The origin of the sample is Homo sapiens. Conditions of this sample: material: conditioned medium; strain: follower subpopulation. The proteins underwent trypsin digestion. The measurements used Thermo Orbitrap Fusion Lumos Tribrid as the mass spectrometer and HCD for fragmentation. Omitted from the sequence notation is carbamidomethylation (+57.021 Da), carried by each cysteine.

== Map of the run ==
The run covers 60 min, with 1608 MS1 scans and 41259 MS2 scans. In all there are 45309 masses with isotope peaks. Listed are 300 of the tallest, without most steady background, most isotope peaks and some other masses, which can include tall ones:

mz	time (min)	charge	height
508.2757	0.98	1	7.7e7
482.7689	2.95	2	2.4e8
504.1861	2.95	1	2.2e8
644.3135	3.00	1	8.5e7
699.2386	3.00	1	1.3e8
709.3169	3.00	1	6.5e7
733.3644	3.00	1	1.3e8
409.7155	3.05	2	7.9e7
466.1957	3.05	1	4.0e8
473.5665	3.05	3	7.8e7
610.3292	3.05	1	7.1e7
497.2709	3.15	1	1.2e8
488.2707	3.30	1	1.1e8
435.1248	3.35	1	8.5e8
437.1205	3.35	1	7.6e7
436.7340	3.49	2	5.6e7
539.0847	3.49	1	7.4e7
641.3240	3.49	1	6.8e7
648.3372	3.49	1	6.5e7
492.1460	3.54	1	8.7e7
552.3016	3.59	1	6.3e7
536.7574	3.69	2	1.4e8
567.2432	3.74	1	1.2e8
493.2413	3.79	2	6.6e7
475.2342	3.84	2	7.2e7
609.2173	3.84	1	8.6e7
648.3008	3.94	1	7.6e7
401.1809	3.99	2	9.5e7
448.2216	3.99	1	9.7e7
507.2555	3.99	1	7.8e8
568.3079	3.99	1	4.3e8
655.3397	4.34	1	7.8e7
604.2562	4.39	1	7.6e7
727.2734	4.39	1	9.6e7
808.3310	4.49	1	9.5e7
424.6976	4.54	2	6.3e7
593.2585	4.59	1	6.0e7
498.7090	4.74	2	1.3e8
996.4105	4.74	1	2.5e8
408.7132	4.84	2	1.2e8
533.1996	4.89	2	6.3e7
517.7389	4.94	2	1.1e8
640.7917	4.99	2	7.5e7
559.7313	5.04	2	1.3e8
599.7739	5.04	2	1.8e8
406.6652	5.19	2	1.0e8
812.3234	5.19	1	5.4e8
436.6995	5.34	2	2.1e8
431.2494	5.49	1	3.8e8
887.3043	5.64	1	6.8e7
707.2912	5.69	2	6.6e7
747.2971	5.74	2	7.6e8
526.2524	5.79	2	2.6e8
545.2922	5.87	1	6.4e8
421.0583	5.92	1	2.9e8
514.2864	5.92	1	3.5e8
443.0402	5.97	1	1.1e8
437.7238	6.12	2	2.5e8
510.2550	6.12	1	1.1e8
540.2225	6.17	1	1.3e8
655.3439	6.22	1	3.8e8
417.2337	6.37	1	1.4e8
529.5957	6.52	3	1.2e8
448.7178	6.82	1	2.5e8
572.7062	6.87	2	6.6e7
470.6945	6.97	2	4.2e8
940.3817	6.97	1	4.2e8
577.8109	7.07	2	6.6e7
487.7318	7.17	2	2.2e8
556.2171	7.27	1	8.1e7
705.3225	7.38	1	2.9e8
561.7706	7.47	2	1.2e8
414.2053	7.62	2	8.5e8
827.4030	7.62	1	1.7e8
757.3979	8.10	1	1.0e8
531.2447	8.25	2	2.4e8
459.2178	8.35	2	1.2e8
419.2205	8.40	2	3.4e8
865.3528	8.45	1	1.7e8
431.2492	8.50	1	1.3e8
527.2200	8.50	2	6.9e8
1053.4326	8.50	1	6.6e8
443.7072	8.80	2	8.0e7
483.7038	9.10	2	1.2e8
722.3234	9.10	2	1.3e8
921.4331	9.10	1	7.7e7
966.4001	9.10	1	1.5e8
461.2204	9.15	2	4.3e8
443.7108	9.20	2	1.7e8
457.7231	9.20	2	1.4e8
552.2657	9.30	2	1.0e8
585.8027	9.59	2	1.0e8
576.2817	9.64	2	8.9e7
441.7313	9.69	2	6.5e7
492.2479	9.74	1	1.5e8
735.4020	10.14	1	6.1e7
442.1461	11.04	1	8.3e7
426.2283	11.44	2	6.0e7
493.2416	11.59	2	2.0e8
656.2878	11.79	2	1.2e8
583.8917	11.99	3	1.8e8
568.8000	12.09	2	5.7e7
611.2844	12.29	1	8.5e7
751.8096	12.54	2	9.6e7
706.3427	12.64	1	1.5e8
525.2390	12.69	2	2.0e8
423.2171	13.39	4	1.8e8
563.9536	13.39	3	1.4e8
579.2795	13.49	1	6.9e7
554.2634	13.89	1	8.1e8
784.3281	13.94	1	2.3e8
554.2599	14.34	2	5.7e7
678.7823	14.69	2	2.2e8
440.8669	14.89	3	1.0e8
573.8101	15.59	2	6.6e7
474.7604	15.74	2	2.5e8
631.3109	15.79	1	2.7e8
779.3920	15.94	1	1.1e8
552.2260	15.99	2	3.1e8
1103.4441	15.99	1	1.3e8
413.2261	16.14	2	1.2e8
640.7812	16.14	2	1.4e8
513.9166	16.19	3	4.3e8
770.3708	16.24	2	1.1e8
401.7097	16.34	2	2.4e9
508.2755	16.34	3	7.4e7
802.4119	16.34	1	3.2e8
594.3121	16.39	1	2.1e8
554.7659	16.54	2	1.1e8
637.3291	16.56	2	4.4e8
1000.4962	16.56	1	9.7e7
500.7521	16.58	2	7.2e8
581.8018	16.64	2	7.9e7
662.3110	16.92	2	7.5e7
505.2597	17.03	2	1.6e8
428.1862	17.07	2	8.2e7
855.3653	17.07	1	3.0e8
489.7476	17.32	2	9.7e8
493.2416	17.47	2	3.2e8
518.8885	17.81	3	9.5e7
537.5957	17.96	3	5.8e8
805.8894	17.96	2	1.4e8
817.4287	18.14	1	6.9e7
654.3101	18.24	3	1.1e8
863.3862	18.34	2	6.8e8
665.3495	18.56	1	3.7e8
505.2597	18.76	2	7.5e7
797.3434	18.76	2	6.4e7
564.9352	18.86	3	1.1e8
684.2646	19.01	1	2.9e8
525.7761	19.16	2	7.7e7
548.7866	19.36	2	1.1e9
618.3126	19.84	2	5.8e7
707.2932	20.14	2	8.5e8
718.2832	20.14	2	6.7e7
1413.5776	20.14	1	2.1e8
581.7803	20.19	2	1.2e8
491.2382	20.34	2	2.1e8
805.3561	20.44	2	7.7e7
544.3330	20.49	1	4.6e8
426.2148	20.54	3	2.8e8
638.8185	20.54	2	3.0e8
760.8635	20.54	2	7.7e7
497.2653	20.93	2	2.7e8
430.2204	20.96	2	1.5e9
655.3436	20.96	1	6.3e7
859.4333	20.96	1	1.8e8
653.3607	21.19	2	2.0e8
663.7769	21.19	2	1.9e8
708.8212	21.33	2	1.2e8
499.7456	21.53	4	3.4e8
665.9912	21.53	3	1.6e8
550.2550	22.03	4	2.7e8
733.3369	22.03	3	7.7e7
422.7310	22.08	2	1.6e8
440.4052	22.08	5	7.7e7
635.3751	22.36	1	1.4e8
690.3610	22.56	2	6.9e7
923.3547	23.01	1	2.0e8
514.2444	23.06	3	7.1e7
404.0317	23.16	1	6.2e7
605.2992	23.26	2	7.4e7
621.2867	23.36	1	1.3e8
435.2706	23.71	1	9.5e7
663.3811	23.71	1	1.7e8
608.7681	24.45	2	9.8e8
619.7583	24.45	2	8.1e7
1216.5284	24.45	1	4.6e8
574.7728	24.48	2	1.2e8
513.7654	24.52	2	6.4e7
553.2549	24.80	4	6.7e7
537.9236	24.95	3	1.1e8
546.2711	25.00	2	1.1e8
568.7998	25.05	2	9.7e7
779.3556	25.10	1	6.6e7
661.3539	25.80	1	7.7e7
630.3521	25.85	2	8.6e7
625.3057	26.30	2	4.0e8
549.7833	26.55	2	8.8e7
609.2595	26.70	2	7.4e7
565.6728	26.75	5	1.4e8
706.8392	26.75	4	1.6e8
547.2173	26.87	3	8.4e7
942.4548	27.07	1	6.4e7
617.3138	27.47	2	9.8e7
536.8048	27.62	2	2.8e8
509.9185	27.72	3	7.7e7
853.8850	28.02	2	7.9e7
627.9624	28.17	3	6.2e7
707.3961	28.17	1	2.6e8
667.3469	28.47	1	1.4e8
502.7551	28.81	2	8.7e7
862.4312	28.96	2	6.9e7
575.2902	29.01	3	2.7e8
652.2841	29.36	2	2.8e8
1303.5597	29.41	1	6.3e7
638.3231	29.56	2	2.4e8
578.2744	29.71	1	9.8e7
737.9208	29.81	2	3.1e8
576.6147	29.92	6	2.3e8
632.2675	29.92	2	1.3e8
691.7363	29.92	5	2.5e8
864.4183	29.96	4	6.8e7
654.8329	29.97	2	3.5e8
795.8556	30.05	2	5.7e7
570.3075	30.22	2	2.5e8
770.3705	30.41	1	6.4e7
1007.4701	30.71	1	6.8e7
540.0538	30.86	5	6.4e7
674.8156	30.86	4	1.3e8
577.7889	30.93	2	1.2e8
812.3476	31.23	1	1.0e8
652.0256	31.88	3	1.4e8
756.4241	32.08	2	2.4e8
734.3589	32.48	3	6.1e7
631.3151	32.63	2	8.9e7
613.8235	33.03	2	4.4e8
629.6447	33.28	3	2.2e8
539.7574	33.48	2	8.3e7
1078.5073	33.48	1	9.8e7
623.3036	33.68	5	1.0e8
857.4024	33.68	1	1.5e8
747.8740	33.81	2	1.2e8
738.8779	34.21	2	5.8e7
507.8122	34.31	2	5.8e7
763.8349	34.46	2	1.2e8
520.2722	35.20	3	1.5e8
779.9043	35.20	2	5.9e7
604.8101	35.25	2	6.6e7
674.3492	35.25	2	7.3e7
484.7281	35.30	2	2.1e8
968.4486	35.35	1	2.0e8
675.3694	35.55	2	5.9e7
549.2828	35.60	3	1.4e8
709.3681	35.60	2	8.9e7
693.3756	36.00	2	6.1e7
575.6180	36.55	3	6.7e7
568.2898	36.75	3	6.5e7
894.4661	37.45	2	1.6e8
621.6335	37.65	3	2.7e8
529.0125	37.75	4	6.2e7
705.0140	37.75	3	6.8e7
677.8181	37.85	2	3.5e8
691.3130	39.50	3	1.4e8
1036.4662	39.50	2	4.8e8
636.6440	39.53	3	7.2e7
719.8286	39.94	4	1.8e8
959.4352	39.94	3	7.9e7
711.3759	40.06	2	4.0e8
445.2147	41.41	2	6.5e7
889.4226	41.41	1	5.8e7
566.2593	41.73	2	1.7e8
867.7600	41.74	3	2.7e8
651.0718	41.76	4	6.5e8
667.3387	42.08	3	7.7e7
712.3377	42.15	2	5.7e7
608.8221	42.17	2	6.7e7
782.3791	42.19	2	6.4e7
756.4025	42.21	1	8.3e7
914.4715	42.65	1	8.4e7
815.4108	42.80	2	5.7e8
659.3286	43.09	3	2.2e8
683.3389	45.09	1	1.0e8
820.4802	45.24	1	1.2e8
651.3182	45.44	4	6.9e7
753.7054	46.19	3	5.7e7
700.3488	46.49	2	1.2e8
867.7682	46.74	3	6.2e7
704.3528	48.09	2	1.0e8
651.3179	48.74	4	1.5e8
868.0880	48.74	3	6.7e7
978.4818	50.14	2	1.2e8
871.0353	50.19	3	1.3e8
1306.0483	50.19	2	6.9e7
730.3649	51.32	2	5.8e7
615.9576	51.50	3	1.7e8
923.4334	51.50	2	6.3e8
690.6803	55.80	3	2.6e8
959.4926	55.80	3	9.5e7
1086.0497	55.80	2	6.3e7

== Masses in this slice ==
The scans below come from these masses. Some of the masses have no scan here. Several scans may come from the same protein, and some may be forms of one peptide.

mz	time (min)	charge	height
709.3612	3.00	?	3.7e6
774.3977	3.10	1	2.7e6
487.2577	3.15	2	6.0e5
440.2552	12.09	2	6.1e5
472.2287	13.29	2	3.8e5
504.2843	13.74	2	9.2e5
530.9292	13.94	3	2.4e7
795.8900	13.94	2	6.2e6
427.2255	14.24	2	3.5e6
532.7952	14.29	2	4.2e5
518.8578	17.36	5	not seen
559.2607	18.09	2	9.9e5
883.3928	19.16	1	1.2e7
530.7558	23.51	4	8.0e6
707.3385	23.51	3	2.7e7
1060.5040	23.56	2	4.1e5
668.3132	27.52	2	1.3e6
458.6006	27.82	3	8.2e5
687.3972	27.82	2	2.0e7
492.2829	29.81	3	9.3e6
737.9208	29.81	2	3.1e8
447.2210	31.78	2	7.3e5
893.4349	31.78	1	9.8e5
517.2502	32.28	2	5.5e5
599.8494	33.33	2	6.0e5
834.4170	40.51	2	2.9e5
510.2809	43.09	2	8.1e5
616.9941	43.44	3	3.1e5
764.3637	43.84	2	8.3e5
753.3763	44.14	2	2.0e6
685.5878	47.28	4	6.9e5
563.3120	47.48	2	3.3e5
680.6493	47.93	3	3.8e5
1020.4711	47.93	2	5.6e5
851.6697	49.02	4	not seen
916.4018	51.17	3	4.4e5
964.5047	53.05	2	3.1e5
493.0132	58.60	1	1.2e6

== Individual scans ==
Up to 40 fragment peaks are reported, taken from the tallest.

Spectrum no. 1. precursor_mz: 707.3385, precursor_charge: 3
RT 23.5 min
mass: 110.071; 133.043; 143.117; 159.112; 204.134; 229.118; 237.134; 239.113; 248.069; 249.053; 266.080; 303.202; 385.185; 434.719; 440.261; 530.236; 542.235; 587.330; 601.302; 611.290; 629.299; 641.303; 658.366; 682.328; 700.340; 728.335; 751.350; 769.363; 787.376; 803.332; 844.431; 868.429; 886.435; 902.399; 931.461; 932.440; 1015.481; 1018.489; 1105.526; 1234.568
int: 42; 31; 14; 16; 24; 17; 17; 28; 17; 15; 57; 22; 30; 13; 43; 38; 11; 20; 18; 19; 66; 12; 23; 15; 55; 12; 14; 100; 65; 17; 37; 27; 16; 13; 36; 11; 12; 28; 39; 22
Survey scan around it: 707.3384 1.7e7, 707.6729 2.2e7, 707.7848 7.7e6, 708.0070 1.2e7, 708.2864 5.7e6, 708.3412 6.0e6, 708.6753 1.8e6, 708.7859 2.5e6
Shortlist:
* HTFSGVASVESSSGEAFHVGK, probability 0.99
Identified fragments: 769.363 b8-18 | 629.299 b6 | 787.376 b8 | 700.340 b7 | 440.261 y4 | 110.071 imm. H | 1105.526 y11 | 530.236 b5 | 844.431 y8 | 931.461 y9 | 385.185 b8-18^2 | 239.113 b2 | 1018.489 y10 | 868.429 b9-18 | 204.134 y2 | 658.366 y6 | 1234.568 y12 | 303.202 y3 | 587.330 y5 | 611.290 b6-18 | 237.134 internal HV | 229.118 internal VE | 886.435 b9 | 682.328 b7-18 | 434.719 b9-18^2 | 1015.481 b10 | 932.440 y19-18^2

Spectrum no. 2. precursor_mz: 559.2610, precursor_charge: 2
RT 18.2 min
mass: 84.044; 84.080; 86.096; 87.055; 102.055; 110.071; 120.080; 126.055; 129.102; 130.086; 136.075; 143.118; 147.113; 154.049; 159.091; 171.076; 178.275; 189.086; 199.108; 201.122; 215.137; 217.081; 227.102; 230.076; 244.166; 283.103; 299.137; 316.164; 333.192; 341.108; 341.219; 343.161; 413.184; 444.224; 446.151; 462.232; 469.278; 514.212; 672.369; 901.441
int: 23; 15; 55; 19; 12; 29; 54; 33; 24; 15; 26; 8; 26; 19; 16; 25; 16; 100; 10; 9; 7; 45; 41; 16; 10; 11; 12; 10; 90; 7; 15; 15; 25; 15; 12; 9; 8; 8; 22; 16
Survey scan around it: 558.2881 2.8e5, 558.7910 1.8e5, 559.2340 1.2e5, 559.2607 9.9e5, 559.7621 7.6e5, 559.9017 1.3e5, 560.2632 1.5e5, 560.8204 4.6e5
Shortlist:
* SENDLPEWK, probability 0.99
Identified fragments: 189.086 a2 | 333.192 y2 | 86.096 imm. L/I | 217.081 b2 | 227.102 internal PE | 147.113 y1 | 413.184 internal PEW | 129.102 y1-18 | 84.044 imm. E-18 | 672.369 y5 | 87.055 imm. N | 230.076 internal ND | 901.441 y7 | 159.091 imm. W | 343.161 internal NDL | 444.224 y3-18 | 84.080 imm. K-17 | 130.086 y1-17 | 102.055 imm. E | 446.151 b4 | 316.164 y2-17 | 199.108 internal PE-28 | 462.232 y3

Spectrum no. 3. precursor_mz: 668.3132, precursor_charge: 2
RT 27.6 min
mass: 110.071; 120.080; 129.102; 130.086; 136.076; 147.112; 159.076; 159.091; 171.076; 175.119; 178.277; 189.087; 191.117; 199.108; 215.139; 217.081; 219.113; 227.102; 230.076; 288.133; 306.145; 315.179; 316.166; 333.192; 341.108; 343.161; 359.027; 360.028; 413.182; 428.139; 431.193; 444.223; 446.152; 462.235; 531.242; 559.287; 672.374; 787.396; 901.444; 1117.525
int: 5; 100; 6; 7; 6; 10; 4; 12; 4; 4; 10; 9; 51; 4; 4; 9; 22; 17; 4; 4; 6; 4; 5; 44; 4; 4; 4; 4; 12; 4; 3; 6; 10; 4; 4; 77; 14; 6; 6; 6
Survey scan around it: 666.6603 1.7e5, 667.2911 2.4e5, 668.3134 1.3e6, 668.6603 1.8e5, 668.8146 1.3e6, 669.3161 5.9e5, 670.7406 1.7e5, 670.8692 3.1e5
Relative to scan 2, this peptide measures about 218.10 Da heavier. Recurring here: scan 2's y1, y2, y3, y5 and y7.
Shortlist:
* FASENDLPEWK, probability 0.99
Identified fragments: 120.080 imm. F | 559.287 y4 | 191.117 a2 | 333.192 y2 | 219.113 b2 | 227.102 internal PE | 672.374 y5 | 159.091 imm. W | 413.182 internal PEW | 147.112 y1 | 446.152 internal SEND | 217.081 internal SE | 189.087 internal SE-28 | 130.086 y1-17 | 901.444 y7 | 787.396 y6 | 1117.525 y9 | 129.102 y1-18 | 444.223 y3-18 | 306.145 b3 | 316.166 y2-17 | 462.235 y3 | 230.076 internal ND | 159.076 internal AS | 343.161 internal NDL | 288.133 b3-18 | 199.108 internal PE-28 | 315.179 y2-18

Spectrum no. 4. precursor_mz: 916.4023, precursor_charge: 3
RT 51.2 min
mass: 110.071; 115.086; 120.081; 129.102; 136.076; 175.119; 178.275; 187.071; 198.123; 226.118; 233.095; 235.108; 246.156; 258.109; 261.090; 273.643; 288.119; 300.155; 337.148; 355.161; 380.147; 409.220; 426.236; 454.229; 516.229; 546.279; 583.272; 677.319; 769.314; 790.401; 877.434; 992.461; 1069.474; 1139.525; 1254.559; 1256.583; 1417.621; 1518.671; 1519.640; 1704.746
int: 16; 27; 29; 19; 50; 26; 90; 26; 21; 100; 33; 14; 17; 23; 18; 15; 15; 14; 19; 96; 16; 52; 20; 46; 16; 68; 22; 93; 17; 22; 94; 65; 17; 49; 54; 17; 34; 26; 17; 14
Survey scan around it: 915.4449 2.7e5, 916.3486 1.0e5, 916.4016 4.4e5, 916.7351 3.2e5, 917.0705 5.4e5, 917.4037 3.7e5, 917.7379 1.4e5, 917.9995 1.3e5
Shortlist:
* MEPQEVESLGETYDFDSIMHYAR, probability 0.99
Identified fragments: 226.118 internal PQ | 355.161 internal EPQ | 877.434 y7 | 677.319 y5 | 546.279 y4 | 992.461 y8 | 1254.559 y10 | 409.220 y3 | 136.076 imm. Y | 1139.525 y9 | 454.229 internal PQEV | 1417.621 y11 | 233.095 a2 | 120.081 imm. F | 1518.671 y12 | 175.119 y1 | 187.071 internal GE | 258.109 internal QE | 790.401 y6 | 583.272 internal PQEVE | 198.123 internal PQ-28 | 337.148 internal EPQ-18 | 261.090 b2 | 246.156 y2 | 380.147 internal TYD | 110.071 imm. H | 273.643 y4^2 | 288.119 internal GET | 1704.746 y14 | 300.155 internal LGE | 235.108 internal YA

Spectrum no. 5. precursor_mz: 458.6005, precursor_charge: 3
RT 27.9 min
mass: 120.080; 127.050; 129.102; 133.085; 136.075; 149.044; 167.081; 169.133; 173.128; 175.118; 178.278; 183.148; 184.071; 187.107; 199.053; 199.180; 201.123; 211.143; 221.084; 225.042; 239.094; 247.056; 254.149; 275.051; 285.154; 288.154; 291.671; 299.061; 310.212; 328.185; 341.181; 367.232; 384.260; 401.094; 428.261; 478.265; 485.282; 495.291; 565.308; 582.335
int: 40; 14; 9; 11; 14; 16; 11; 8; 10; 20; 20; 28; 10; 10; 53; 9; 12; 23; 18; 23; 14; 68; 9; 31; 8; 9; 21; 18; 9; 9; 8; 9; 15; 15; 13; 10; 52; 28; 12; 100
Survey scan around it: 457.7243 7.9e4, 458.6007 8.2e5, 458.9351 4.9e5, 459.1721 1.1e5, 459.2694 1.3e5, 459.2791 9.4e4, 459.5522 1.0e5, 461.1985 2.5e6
Shortlist:
* PIVGQPSIPGGPVR, probability 0.99
Identified fragments: 582.335 y6 | 485.282 y5 | 495.291 b5 | 183.148 a2 | 211.143 b2 | 291.671 y6^2 | 175.118 y1 | 428.261 y4 | 565.308 y6-17 | 478.265 b5-17 | 367.232 b4 | 310.212 b3 | 254.149 internal GPV | 285.154 internal VGQ

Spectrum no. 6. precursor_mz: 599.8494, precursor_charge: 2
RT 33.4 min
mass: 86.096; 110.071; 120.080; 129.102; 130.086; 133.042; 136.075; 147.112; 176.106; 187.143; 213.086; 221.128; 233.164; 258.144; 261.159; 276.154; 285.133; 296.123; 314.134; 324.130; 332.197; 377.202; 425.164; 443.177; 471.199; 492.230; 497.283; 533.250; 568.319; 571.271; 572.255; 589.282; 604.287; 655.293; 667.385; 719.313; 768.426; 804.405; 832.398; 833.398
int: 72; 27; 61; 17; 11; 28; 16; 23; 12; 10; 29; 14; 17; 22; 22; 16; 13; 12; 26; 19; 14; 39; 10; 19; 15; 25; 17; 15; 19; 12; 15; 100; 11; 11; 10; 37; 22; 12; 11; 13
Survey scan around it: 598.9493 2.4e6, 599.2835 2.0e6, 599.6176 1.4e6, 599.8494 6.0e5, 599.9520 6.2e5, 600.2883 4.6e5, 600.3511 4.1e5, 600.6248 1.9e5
Shortlist:
* LFAVTVAPPGAR, probability 0.90
Identified fragments: 86.096 imm. L/I | 120.080 imm. F | 768.426 y8 | 261.159 b2 | 568.319 y6 | 497.283 y5 | 233.164 a2 | 332.197 b3 | 667.385 y7

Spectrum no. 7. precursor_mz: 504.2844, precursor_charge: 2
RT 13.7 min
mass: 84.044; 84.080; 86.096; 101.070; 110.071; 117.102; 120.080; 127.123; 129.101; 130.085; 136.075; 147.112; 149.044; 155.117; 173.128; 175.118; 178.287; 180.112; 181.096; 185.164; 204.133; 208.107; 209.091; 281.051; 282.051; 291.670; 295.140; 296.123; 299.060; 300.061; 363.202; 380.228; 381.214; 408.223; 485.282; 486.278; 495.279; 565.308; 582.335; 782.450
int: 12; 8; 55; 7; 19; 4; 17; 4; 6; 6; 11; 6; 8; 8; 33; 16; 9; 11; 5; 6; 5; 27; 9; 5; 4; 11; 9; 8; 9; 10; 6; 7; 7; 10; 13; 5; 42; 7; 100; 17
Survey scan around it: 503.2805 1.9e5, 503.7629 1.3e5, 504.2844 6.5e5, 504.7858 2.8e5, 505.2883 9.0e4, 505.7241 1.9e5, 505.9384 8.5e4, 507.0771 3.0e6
Relative to scan 5, this peptide measures about 366.23 Da lighter. Recurring here: that scan's y1, y5, y6 and y6^2.
Shortlist:
* QPSIPGGPVR, probability 0.90
Identified fragments: 582.335 y6 | 86.096 imm. L/I | 495.279 p-18^2 | 208.107 b2-18 | 782.450 y8 | 175.118 y1 | 485.282 y5 | 84.044 imm. Q-17 | 291.670 y6^2 | 408.223 b4-18 | 295.140 b3-18 | 209.091 b2-17 | 296.123 b3-17 | 565.308 y6-17 | 101.070 a1

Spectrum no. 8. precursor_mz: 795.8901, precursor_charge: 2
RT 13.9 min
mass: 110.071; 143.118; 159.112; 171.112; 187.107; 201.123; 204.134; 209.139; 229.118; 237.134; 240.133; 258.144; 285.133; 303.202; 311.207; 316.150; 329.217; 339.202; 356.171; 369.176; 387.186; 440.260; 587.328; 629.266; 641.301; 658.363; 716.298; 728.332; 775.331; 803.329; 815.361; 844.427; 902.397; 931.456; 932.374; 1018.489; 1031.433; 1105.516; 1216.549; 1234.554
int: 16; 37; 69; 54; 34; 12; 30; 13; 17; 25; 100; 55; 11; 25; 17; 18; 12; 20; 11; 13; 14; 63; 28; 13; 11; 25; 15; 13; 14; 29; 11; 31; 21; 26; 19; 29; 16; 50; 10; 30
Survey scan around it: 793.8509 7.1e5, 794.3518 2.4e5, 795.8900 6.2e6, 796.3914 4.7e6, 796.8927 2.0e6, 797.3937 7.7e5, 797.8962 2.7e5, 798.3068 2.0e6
Against scan 1, the neutral mass is about 529.23 Da lighter. Shared peaks include scan 1's y4, y5, y6, y8, y9, y10, y11 and y12. Moved by the same mass: that scan's b7 to 171.112 (b2 here), b8 to 258.144 (b3 here).
Shortlist:
* VASVESSSGEAFHVGK, probability 0.99
Identified fragments: 240.133 b3-18 | 440.260 y4 | 258.144 b3 | 171.112 b2 | 1105.516 y11 | 143.118 a2 | 187.107 y2-17 | 844.427 y8 | 204.134 y2 | 1234.554 y12 | 1018.489 y10 | 587.328 y5 | 931.456 y9 | 658.363 y6 | 303.202 y3 | 237.134 internal HV | 339.202 b4-18 | 316.150 internal SVE | 229.118 internal VE | 110.071 imm. H | 387.186 internal ASVE | 209.139 internal HV-28 | 201.123 internal VE-28 | 285.133 internal FH | 356.171 internal AFH | 1216.549 y12-18

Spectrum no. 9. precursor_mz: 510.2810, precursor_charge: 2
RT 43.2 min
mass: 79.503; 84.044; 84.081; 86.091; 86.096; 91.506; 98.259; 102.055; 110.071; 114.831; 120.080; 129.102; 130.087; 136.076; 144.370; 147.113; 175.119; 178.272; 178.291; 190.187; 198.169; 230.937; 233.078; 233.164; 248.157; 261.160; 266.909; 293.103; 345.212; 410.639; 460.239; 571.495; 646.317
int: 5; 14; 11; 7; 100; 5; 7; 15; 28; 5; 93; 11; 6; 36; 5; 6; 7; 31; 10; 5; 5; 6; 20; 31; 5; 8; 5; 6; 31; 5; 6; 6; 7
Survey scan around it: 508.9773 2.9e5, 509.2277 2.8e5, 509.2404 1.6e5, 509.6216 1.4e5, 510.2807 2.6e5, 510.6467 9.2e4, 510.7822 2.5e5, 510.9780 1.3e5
Shortlist:
* FLLWDPTK, probability 0.99
Identified fragments: 86.096 imm. L/I | 120.080 imm. F | 233.164 a2 | 345.212 y3 | 129.102 y1-18 | 84.081 imm. K-17 | 261.160 b2 | 646.317 y5 | 130.087 y1-17 | 147.113 y1 | 460.239 y4 | 248.157 y2

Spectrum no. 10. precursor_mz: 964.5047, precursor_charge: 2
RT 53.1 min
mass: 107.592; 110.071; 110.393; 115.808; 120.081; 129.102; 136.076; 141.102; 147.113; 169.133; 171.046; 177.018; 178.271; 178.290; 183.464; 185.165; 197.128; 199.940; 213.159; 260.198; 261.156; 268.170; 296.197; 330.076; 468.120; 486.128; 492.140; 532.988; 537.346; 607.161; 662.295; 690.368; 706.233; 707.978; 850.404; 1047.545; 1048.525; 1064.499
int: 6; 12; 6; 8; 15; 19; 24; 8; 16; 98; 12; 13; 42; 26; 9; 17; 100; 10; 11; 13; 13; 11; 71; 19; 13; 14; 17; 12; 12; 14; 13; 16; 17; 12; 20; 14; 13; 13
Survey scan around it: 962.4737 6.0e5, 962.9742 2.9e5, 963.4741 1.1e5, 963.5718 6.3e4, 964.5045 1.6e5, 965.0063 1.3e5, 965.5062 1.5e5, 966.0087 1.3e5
Shortlist:
* PVVIGGLLDVDCSEDVIK, probability 0.90
Identified fragments: 197.128 b2 | 169.133 a2 | 296.197 b3 | 850.404 y7 | 129.102 y1-18 | 185.165 internal VI-28 | 492.140 internal DCSE | 690.368 y6 | 147.113 y1 | 260.198 y2 | 1064.499 y9 | 213.159 internal VI

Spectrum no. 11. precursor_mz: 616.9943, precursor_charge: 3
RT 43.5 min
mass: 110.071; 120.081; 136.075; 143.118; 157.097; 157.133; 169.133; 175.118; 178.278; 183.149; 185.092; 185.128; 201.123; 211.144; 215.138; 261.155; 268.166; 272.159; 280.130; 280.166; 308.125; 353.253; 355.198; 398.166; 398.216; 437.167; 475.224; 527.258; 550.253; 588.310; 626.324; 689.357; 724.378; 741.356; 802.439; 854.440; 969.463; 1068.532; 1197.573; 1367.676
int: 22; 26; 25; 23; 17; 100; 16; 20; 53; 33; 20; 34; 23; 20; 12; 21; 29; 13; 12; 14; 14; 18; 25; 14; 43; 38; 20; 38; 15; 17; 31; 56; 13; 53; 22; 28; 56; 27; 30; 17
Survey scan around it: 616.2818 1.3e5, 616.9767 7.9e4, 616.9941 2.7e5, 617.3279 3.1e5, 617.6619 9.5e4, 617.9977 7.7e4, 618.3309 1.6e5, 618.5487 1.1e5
Shortlist:
* ALSPLGIEVDIDVEHGGK, probability 0.99
Identified fragments: 157.133 a2 | 969.463 y9 | 741.356 y7 | 398.216 y4 | 527.258 y5 | 185.128 b2 | 183.149 internal PL-28 | 626.324 y6 | 1197.573 y11 | 268.166 internal PLG | 854.440 y8 | 1068.532 y10 | 355.198 internal SPLG | 201.123 internal LS | 110.071 imm. H | 261.155 y3 | 211.144 internal PL | 185.092 internal SP | 157.097 internal SP-28 | 1367.676 y13 | 272.159 b3

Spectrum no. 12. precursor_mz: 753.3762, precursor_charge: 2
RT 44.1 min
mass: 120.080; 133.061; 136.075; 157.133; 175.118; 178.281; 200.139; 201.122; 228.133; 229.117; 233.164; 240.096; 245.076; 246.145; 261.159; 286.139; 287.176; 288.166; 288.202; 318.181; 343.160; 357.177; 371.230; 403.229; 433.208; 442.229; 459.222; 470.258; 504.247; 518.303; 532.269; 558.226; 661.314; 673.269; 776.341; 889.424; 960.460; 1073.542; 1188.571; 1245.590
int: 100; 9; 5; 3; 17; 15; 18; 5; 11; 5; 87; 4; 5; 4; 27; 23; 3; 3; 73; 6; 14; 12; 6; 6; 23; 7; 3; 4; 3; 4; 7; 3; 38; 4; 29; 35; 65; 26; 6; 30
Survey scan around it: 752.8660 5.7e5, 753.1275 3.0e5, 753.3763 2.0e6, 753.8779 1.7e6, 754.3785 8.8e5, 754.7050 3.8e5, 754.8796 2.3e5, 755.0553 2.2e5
Shortlist:
* FLGDIALDEEDLR, probability 0.99
Identified fragments: 120.080 imm. F | 233.164 a2 | 288.202 y2 | 960.460 y8 | 661.314 y5 | 889.424 y7 | 1245.590 y11 | 776.341 y6 | 261.159 b2 | 1073.542 y9 | 433.208 b4 | 286.139 internal LGD | 175.118 y1 | 357.177 internal GDIA | 532.269 y4 | 1188.571 y10 | 403.229 y3 | 318.181 b3 | 229.117 internal DI | 201.122 internal DI-28 | 245.076 internal DE

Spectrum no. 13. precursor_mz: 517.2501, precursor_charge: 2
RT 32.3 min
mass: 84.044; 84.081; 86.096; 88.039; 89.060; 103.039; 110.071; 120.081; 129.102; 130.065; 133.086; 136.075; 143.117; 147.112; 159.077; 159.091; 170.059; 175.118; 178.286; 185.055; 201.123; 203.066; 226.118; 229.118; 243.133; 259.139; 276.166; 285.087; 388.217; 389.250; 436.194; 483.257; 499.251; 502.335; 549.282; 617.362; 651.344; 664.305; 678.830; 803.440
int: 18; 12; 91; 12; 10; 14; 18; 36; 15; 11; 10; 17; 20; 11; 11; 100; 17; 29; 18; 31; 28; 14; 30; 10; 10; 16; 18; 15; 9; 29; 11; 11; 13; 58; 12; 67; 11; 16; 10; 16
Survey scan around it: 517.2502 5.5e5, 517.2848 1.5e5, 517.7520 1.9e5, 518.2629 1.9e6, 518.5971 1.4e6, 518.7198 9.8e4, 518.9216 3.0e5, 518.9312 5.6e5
Shortlist:
* DDWDLITR, probability 0.99
Identified fragments: 159.091 imm. W | 86.096 imm. L/I | 617.362 y5 | 502.335 y4 | 175.118 y1 | 389.250 y3 | 201.123 internal DL-28 | 276.166 y2 | 259.139 y2-17 | 803.440 y6 | 203.066 a2 | 88.039 a1 | 229.118 internal DL

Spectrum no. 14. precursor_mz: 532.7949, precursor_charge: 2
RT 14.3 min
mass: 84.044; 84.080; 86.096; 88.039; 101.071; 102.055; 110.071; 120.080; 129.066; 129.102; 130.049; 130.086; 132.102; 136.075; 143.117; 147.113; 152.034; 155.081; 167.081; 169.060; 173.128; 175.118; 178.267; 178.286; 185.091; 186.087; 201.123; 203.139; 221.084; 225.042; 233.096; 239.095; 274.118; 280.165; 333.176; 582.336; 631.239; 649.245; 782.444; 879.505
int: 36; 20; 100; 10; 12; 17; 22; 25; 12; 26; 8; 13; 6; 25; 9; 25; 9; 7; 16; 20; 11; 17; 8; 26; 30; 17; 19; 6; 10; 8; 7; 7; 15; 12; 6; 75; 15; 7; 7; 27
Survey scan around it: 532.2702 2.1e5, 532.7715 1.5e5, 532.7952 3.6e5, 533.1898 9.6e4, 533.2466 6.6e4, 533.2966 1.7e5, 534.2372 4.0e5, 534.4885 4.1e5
Compared with scan 7, this peptide measures about 57.02 Da heavier. Recurring here: scan 7's y1, y6 and y8.
Shortlist:
* GQPSIPGGPVR, probability 0.75
Identified fragments: 86.096 imm. L/I | 582.336 y6 | 84.044 imm. Q-17 | 879.505 y9 | 169.060 b2-17 | 175.118 y1 | 186.087 b2 | 101.071 imm. Q | 782.444 y8

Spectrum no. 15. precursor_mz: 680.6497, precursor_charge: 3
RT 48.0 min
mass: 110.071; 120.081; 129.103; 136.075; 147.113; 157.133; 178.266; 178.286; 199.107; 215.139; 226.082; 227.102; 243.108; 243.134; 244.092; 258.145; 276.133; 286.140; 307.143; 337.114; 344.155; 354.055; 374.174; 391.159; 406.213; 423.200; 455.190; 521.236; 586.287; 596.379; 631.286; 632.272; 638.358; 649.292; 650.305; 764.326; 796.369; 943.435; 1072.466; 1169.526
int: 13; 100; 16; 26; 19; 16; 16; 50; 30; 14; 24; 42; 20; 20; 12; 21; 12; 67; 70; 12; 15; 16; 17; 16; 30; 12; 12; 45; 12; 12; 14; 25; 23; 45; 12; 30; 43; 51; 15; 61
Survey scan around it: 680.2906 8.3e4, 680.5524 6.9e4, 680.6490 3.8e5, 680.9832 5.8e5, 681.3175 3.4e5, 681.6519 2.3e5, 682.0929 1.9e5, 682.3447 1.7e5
Shortlist:
* DGLLENQTPEFFQDVCK, probability 0.99
Identified fragments: 120.081 imm. F | 307.143 y2 | 286.140 b3 | 1169.526 y9 | 943.435 y7 | 521.236 y4 | 649.292 y5 | 796.369 y6 | 227.102 internal PE | 199.107 internal TP | 764.326 internal PEFFQD | 406.213 y3 | 632.272 y5-17 | 226.082 internal EN-18 | 258.145 a3 | 243.108 internal NQ | 243.134 internal LE | 147.113 y1 | 374.174 internal PEF | 391.159 internal FQD | 129.103 y1-18 | 1072.466 y8 | 344.155 internal NQT | 631.286 y5-18 | 215.139 internal LE-28 | 276.133 internal FQ | 423.200 internal FFQ | 244.092 internal EN

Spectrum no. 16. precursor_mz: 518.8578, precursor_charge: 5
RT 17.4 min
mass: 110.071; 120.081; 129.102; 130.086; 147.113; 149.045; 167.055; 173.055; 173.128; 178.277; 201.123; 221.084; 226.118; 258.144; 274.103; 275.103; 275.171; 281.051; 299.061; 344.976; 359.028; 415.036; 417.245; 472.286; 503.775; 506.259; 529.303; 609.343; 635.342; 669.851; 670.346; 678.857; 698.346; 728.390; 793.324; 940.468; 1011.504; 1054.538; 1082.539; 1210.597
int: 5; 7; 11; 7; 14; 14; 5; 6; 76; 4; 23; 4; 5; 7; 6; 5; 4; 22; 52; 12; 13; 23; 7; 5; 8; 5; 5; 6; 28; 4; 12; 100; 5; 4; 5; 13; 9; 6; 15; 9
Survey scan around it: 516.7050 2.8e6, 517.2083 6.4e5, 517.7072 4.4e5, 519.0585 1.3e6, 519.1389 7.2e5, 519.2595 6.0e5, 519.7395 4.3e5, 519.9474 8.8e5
Shortlist:
* PQVLPHSHVEEDTDPNSVHSIPR, probability 0.60
Identified fragments: 503.775 y9^2 | 609.343 y5 | 472.286 y4 | 226.118 b2 | 110.071 imm. H

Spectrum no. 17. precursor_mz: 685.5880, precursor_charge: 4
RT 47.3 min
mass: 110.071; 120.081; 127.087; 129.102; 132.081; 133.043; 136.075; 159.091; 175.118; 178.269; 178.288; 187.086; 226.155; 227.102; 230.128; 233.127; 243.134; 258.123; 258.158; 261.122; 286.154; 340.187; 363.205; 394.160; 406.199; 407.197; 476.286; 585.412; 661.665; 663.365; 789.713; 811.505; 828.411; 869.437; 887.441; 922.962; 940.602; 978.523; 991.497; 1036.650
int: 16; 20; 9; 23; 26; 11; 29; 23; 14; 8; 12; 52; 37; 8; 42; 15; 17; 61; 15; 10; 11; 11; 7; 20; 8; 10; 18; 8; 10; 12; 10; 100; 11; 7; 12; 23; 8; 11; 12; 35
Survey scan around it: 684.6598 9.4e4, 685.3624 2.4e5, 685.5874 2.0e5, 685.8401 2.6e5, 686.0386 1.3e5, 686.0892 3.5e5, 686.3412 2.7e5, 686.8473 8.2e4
Shortlist:
* AWVWNTHADFADECPKPELLAIR, probability 0.90
Identified fragments: 811.505 y7 | 258.123 b2 | 230.128 a2 | 226.155 internal PK | 1036.650 y9 | 159.091 imm. W | 922.962 y16^2 | 120.081 imm. F | 243.134 internal EL | 110.071 imm. H | 258.158 internal WV-28 | 175.118 y1 | 991.497 y17^2 | 887.441 y15^2 | 663.365 y11^2 | 286.154 internal WV | 340.187 internal PEL | 133.043 imm. C(cam) | 585.412 y5 | 227.102 internal PE

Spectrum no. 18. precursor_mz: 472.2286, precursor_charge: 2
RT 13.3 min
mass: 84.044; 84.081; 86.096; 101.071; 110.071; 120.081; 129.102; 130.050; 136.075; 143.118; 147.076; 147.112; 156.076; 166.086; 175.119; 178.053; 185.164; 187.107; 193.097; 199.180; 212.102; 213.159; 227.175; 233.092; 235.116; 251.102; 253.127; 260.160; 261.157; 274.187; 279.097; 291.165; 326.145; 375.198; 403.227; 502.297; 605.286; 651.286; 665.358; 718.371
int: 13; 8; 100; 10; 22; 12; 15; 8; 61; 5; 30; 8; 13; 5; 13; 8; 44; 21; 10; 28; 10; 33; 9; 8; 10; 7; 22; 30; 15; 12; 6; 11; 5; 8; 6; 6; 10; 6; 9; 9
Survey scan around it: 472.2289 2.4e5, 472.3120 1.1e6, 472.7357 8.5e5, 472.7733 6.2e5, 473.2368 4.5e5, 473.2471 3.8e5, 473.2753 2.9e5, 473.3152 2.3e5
Shortlist:
* YDYVEVR, probability 0.85
Identified fragments: 136.075 imm. Y | 175.119 y1 | 84.044 imm. E-18 | 274.187 y2 | 665.358 y5 | 251.102 a2 | 502.297 y4 | 279.097 b2 | 403.227 y3

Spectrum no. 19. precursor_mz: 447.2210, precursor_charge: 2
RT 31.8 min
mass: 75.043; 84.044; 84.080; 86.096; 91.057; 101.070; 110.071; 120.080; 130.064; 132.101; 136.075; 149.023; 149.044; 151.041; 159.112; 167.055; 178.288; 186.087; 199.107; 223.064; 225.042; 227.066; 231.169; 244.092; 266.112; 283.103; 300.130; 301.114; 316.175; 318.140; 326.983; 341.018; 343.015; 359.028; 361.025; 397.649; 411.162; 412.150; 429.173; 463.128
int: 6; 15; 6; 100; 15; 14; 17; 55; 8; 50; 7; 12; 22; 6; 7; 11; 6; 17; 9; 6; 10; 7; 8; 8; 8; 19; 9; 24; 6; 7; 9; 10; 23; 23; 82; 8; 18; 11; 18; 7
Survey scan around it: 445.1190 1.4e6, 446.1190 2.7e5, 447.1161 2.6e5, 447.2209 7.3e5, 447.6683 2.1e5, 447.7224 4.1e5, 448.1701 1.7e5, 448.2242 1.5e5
Shortlist:
* QDGQFSVL, probability 0.95
Identified fragments: 86.096 imm. L/I | 120.080 imm. F | 132.101 y1 | 301.114 b3 | 283.103 b3-18 | 429.173 b4 | 411.162 b4-18 | 186.087 internal GQ | 84.044 imm. Q-17 | 101.070 a1 | 412.150 b4-17 | 231.169 y2 | 244.092 b2 | 227.066 b2-17

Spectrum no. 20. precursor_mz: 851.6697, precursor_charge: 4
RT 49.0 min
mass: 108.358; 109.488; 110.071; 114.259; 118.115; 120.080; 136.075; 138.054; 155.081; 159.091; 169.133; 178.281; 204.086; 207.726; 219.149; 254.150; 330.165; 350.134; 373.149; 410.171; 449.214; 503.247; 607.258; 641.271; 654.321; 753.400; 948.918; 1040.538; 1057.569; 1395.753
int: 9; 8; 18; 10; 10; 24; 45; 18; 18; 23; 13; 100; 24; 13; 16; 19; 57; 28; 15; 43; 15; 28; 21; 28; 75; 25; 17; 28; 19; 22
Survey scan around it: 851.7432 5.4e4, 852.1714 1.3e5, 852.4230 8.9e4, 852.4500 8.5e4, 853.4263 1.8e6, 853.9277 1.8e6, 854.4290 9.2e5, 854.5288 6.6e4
Shortlist:
* PHDYQPLPGMSENPSVYVPGVVSTVVPDSAHK, probability 0.60
Identified fragments: 654.321 y6 | 136.075 imm. Y | 503.247 b9^2 | 1040.538 y10 | 641.271 b5 | 753.400 y7 | 254.150 internal VPG | 110.071 imm. H

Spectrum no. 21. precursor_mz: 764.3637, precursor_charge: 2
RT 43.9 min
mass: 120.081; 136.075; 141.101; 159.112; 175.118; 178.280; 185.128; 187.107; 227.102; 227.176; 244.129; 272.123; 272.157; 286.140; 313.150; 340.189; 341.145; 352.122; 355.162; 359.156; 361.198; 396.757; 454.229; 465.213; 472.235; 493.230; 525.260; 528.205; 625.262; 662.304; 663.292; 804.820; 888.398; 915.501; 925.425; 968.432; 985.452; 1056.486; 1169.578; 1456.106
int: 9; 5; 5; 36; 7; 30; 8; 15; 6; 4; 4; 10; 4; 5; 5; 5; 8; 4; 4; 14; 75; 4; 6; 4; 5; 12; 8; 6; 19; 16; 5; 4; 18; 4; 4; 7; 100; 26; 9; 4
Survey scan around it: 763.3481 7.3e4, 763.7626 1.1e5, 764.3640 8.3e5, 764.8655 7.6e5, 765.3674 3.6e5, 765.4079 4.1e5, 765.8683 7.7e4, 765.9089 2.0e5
Shortlist:
* SVGDLAPPEWDWR, probability 0.99
Identified fragments: 985.452 y7 | 361.198 y2 | 159.112 a2 | 1056.486 y8 | 625.262 internal PPEWD | 888.398 y6 | 662.304 y4 | 187.107 b2 | 359.156 b4 | 493.230 y7^2 | 272.123 internal VGD | 1169.578 y9 | 185.128 internal LA | 525.260 b6-18 | 341.145 b4-18 | 968.432 y7-17 | 175.118 y1 | 227.102 internal PE | 528.205 internal PEWD | 454.229 b5-18 | 286.140 internal GDL | 472.235 b5 | 244.129 b3

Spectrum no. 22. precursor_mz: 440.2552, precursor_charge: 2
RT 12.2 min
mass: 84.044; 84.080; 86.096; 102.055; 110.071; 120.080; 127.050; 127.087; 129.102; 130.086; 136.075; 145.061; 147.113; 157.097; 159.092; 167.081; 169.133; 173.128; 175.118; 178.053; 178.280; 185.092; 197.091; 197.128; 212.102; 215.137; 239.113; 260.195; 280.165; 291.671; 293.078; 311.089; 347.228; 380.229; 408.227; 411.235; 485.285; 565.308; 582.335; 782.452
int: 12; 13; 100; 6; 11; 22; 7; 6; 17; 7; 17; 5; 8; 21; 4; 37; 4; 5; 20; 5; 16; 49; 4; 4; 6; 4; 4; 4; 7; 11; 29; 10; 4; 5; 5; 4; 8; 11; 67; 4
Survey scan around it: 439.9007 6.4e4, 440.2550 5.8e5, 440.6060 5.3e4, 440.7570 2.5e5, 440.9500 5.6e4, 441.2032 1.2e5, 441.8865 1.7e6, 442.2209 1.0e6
Compared with scan 7, the neutral mass is about 128.06 Da lighter. Recurring here: that scan's y1, y5, y6, y6^2 and y8.
Shortlist:
* PSIPGGPVR, probability 0.99
Identified fragments: 86.096 imm. L/I | 582.335 y6 | 185.092 b2 | 167.081 b2-18 | 157.097 a2 | 175.118 y1 | 291.671 y6^2 | 565.308 y6-17 | 485.285 y5 | 280.165 b3-18 | 212.102 internal PGG | 408.227 internal PGGPV | 197.128 internal PV | 169.133 internal PV-28 | 411.235 y4-17 | 782.452 y8

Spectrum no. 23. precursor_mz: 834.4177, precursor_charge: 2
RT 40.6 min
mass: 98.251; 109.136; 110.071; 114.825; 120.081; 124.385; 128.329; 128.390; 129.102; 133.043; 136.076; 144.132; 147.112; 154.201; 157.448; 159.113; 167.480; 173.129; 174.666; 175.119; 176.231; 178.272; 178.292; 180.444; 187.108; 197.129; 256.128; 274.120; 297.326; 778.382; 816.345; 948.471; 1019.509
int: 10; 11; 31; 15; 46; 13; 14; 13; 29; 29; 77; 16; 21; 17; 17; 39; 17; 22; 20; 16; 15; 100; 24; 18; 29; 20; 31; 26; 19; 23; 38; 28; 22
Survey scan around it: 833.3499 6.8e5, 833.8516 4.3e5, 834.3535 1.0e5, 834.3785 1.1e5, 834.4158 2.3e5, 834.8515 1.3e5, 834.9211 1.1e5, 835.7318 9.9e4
Shortlist:
* SVSVEFAVAATDCIAK, probability 0.85
Identified fragments: 120.081 imm. F | 159.113 a2 | 256.128 b3-18 | 129.102 y1-18 | 187.108 b2 | 133.043 imm. C(cam) | 948.471 y9 | 778.382 y7 | 1019.509 y10 | 147.112 y1

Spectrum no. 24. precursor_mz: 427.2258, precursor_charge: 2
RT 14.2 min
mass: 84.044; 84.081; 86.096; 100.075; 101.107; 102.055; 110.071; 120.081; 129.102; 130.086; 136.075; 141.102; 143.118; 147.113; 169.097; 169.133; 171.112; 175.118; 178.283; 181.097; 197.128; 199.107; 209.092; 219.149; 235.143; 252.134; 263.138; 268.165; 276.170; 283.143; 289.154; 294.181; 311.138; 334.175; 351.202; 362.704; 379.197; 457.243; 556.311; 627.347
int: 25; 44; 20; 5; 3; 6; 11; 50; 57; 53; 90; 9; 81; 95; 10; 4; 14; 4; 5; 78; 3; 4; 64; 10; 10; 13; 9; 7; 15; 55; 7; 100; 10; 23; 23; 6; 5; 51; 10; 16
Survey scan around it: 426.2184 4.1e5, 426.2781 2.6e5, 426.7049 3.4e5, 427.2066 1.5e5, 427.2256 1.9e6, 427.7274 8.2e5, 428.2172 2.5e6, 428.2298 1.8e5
Shortlist: not identified

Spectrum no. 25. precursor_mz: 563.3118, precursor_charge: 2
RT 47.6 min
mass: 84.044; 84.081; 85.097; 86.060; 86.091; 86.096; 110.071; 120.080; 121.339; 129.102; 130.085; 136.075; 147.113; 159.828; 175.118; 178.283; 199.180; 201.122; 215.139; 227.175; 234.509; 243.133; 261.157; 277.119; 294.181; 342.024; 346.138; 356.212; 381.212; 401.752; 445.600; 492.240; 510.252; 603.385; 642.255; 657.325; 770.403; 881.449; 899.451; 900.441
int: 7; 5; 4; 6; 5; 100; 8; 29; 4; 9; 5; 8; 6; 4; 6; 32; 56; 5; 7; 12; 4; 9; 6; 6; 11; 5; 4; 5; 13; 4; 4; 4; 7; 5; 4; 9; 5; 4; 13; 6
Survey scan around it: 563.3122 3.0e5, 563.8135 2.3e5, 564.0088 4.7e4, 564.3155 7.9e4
Shortlist:
* LIELFESFK, probability 0.99
Identified fragments: 86.096 imm. L/I | 199.180 a2 | 120.080 imm. F | 381.212 y3 | 899.451 y7 | 227.175 b2 | 294.181 y2 | 129.102 y1-18 | 657.325 y5 | 243.133 internal IE | 510.252 y4 | 84.044 imm. E-18 | 215.139 internal IE-28 | 147.113 y1 | 261.157 internal LF | 277.119 internal FE | 770.403 y6 | 356.212 b3 | 130.085 y1-17 | 84.081 imm. K-17 | 881.449 y7-18 | 492.240 y4-18

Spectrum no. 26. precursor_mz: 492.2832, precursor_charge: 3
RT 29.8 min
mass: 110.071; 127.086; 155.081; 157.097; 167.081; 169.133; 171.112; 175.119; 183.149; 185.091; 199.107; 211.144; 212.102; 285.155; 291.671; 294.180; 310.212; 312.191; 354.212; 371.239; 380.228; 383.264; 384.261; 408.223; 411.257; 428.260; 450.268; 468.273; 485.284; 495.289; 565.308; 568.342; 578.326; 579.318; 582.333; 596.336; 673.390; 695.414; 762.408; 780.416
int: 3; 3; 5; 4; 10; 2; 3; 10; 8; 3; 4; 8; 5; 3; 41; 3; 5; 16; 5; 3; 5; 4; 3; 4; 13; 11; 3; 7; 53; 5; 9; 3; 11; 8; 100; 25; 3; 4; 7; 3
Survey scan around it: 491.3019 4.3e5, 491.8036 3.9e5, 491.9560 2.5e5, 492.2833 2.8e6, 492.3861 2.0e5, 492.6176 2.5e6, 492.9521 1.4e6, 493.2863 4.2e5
Relative to scan 5, this peptide measures about 101.05 Da heavier. The peaks in common include that scan's y1, y4, y5, y6 and y6^2. Shifted by that mass: that scan's b2 to 312.191 (b3 here), b3 to 411.257 (b4 here), b5 to 596.336 (b6 here).
Shortlist:
* TPIVGQPSIPGGPVR, probability 0.99
Identified fragments: 582.333 y6 | 485.284 y5 | 291.671 y6^2 | 596.336 b6 | 312.191 b3 | 411.257 b4 | 428.260 y4 | 578.326 b6-18 | 175.119 y1 | 167.081 internal PS-18 | 565.308 y6-17 | 183.149 internal PI-28 | 211.144 internal PI | 579.318 b6-17 | 762.408 b8-18 | 354.212 y3-17 | 212.102 internal PGG | 155.081 internal PG | 310.212 internal PIV | 495.289 internal PIVGQ | 199.107 b2 | 157.097 internal VG | 695.414 y7 | 408.223 internal PGGPV | 383.264 a4 | 171.112 a2 | 285.155 internal VGQ | 185.091 internal PS | 780.416 b8 | 127.086 internal PG-28 | 450.268 b5-18 | 371.239 y3 | 568.342 a6 | 294.180 b3-18

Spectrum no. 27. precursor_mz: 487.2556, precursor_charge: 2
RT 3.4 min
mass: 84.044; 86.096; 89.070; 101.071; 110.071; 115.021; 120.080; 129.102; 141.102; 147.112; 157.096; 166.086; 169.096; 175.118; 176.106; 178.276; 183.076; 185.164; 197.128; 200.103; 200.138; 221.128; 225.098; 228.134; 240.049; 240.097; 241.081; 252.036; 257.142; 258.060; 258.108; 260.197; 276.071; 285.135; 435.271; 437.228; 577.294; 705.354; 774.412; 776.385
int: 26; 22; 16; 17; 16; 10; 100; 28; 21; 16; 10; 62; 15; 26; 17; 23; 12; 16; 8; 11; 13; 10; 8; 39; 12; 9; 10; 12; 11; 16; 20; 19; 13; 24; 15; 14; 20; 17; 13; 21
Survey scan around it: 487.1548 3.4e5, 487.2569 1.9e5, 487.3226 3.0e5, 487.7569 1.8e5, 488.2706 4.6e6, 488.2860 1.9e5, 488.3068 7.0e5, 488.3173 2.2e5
Shortlist:
* AQNSAEVVR, probability 0.30
Identified fragments: 84.044 imm. E-18 | 175.118 y1 | 101.071 imm. Q | 774.412 y7 | 183.076 b2-17 | 200.103 b2

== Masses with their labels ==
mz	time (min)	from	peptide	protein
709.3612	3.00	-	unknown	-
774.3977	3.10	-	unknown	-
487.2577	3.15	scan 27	AQNSAEVVR (only a guess)	STC1, if the peptide is right
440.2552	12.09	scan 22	PSIPGGPVR	AHSG of Bos taurus, a contaminant
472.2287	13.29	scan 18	YDYVEVR	BMP1 (or a close relative)
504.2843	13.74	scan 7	QPSIPGGPVR	AHSG of Bos taurus, a contaminant
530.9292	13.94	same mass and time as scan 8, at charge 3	VASVESSSGEAFHVGK	AHSG of Bos taurus, a contaminant
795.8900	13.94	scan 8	VASVESSSGEAFHVGK	AHSG of Bos taurus, a contaminant
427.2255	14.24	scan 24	unknown	-
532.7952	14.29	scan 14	GQPSIPGGPVR (uncertain)	AHSG of Bos taurus, a contaminant, if the peptide is right
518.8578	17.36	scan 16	PQVLPHSHVEEDTDPNSVHSIPR (uncertain)	FBLN2, if the peptide is right
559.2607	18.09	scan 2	SENDLPEWK	RANBP1
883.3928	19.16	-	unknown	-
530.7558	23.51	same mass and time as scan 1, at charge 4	HTFSGVASVESSSGEAFHVGK	AHSG of Bos taurus, a contaminant
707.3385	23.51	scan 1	HTFSGVASVESSSGEAFHVGK	AHSG of Bos taurus, a contaminant
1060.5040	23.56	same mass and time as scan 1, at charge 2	HTFSGVASVESSSGEAFHVGK	AHSG of Bos taurus, a contaminant
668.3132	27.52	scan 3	FASENDLPEWK	RANBP1
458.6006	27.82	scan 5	PIVGQPSIPGGPVR	AHSG of Bos taurus, a contaminant
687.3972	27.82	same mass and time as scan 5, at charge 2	PIVGQPSIPGGPVR	AHSG of Bos taurus, a contaminant
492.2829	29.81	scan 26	TPIVGQPSIPGGPVR	AHSG of Bos taurus, a contaminant
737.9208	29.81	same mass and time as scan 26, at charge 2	TPIVGQPSIPGGPVR	AHSG of Bos taurus, a contaminant
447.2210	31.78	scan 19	QDGQFSVL	AHSG of Bos taurus, a contaminant
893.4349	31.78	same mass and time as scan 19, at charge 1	QDGQFSVL	AHSG of Bos taurus, a contaminant
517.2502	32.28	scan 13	DDWDLITR	MORF4L1
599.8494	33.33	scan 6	LFAVTVAPPGAR	HNRNPU
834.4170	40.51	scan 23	SVSVEFAVAATDCIAK	AHSG of Bos taurus, a contaminant
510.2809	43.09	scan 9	FLLWDPTK	BLVRB
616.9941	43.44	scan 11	ALSPLGIEVDIDVEHGGK	SQSTM1
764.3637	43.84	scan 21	SVGDLAPPEWDWR	CTSF
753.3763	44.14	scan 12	FLGDIALDEEDLR	BMP1
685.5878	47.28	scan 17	AWVWNTHADFADECPKPELLAIR	RANBP1
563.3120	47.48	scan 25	LIELFESFK	CLTC
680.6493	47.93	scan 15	DGLLENQTPEFFQDVCK	FASN
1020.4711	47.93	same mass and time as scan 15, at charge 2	DGLLENQTPEFFQDVCK	FASN
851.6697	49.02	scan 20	PHDYQPLPGMSENPSVYVPGVVSTVVPDSAHK (uncertain)	U2AF2, if the peptide is right
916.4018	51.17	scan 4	MEPQEVESLGETYDFDSIMHYAR	BMP1
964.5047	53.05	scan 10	PVVIGGLLDVDCSEDVIK	CLTC
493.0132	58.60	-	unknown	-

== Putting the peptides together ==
- Scans 1, 5, 7, 8, 19, 22, 23 and 26: 8 peptides of Alpha-2-HS-glycoprotein (AHSG, P12763, Bos taurus), a common contaminant. These scans cover residues 121-128, 196-211 and 313-348 of its 359 residues. Scan 14 may belong here too.
- Scans 2, 3 and 17: 3 peptides of Ran-specific GTPase-activating protein (RANBP1, P43487). These scans cover residues 58-68 and 119-141 of its 201 residues.
- Scans 4, 12 and 18: 3 peptides of Bone morphogenetic protein 1 (BMP1, P13497). These scans cover residues 52-64, 252-274 and 377-383 of its 986 residues. 1 of the peptides could also come from a close relative.
- Scans 10 and 25: 2 peptides of Clathrin heavy chain 1 (CLTC, Q00610). These scans cover residues 698-706 and 813-830 of its 1675 residues.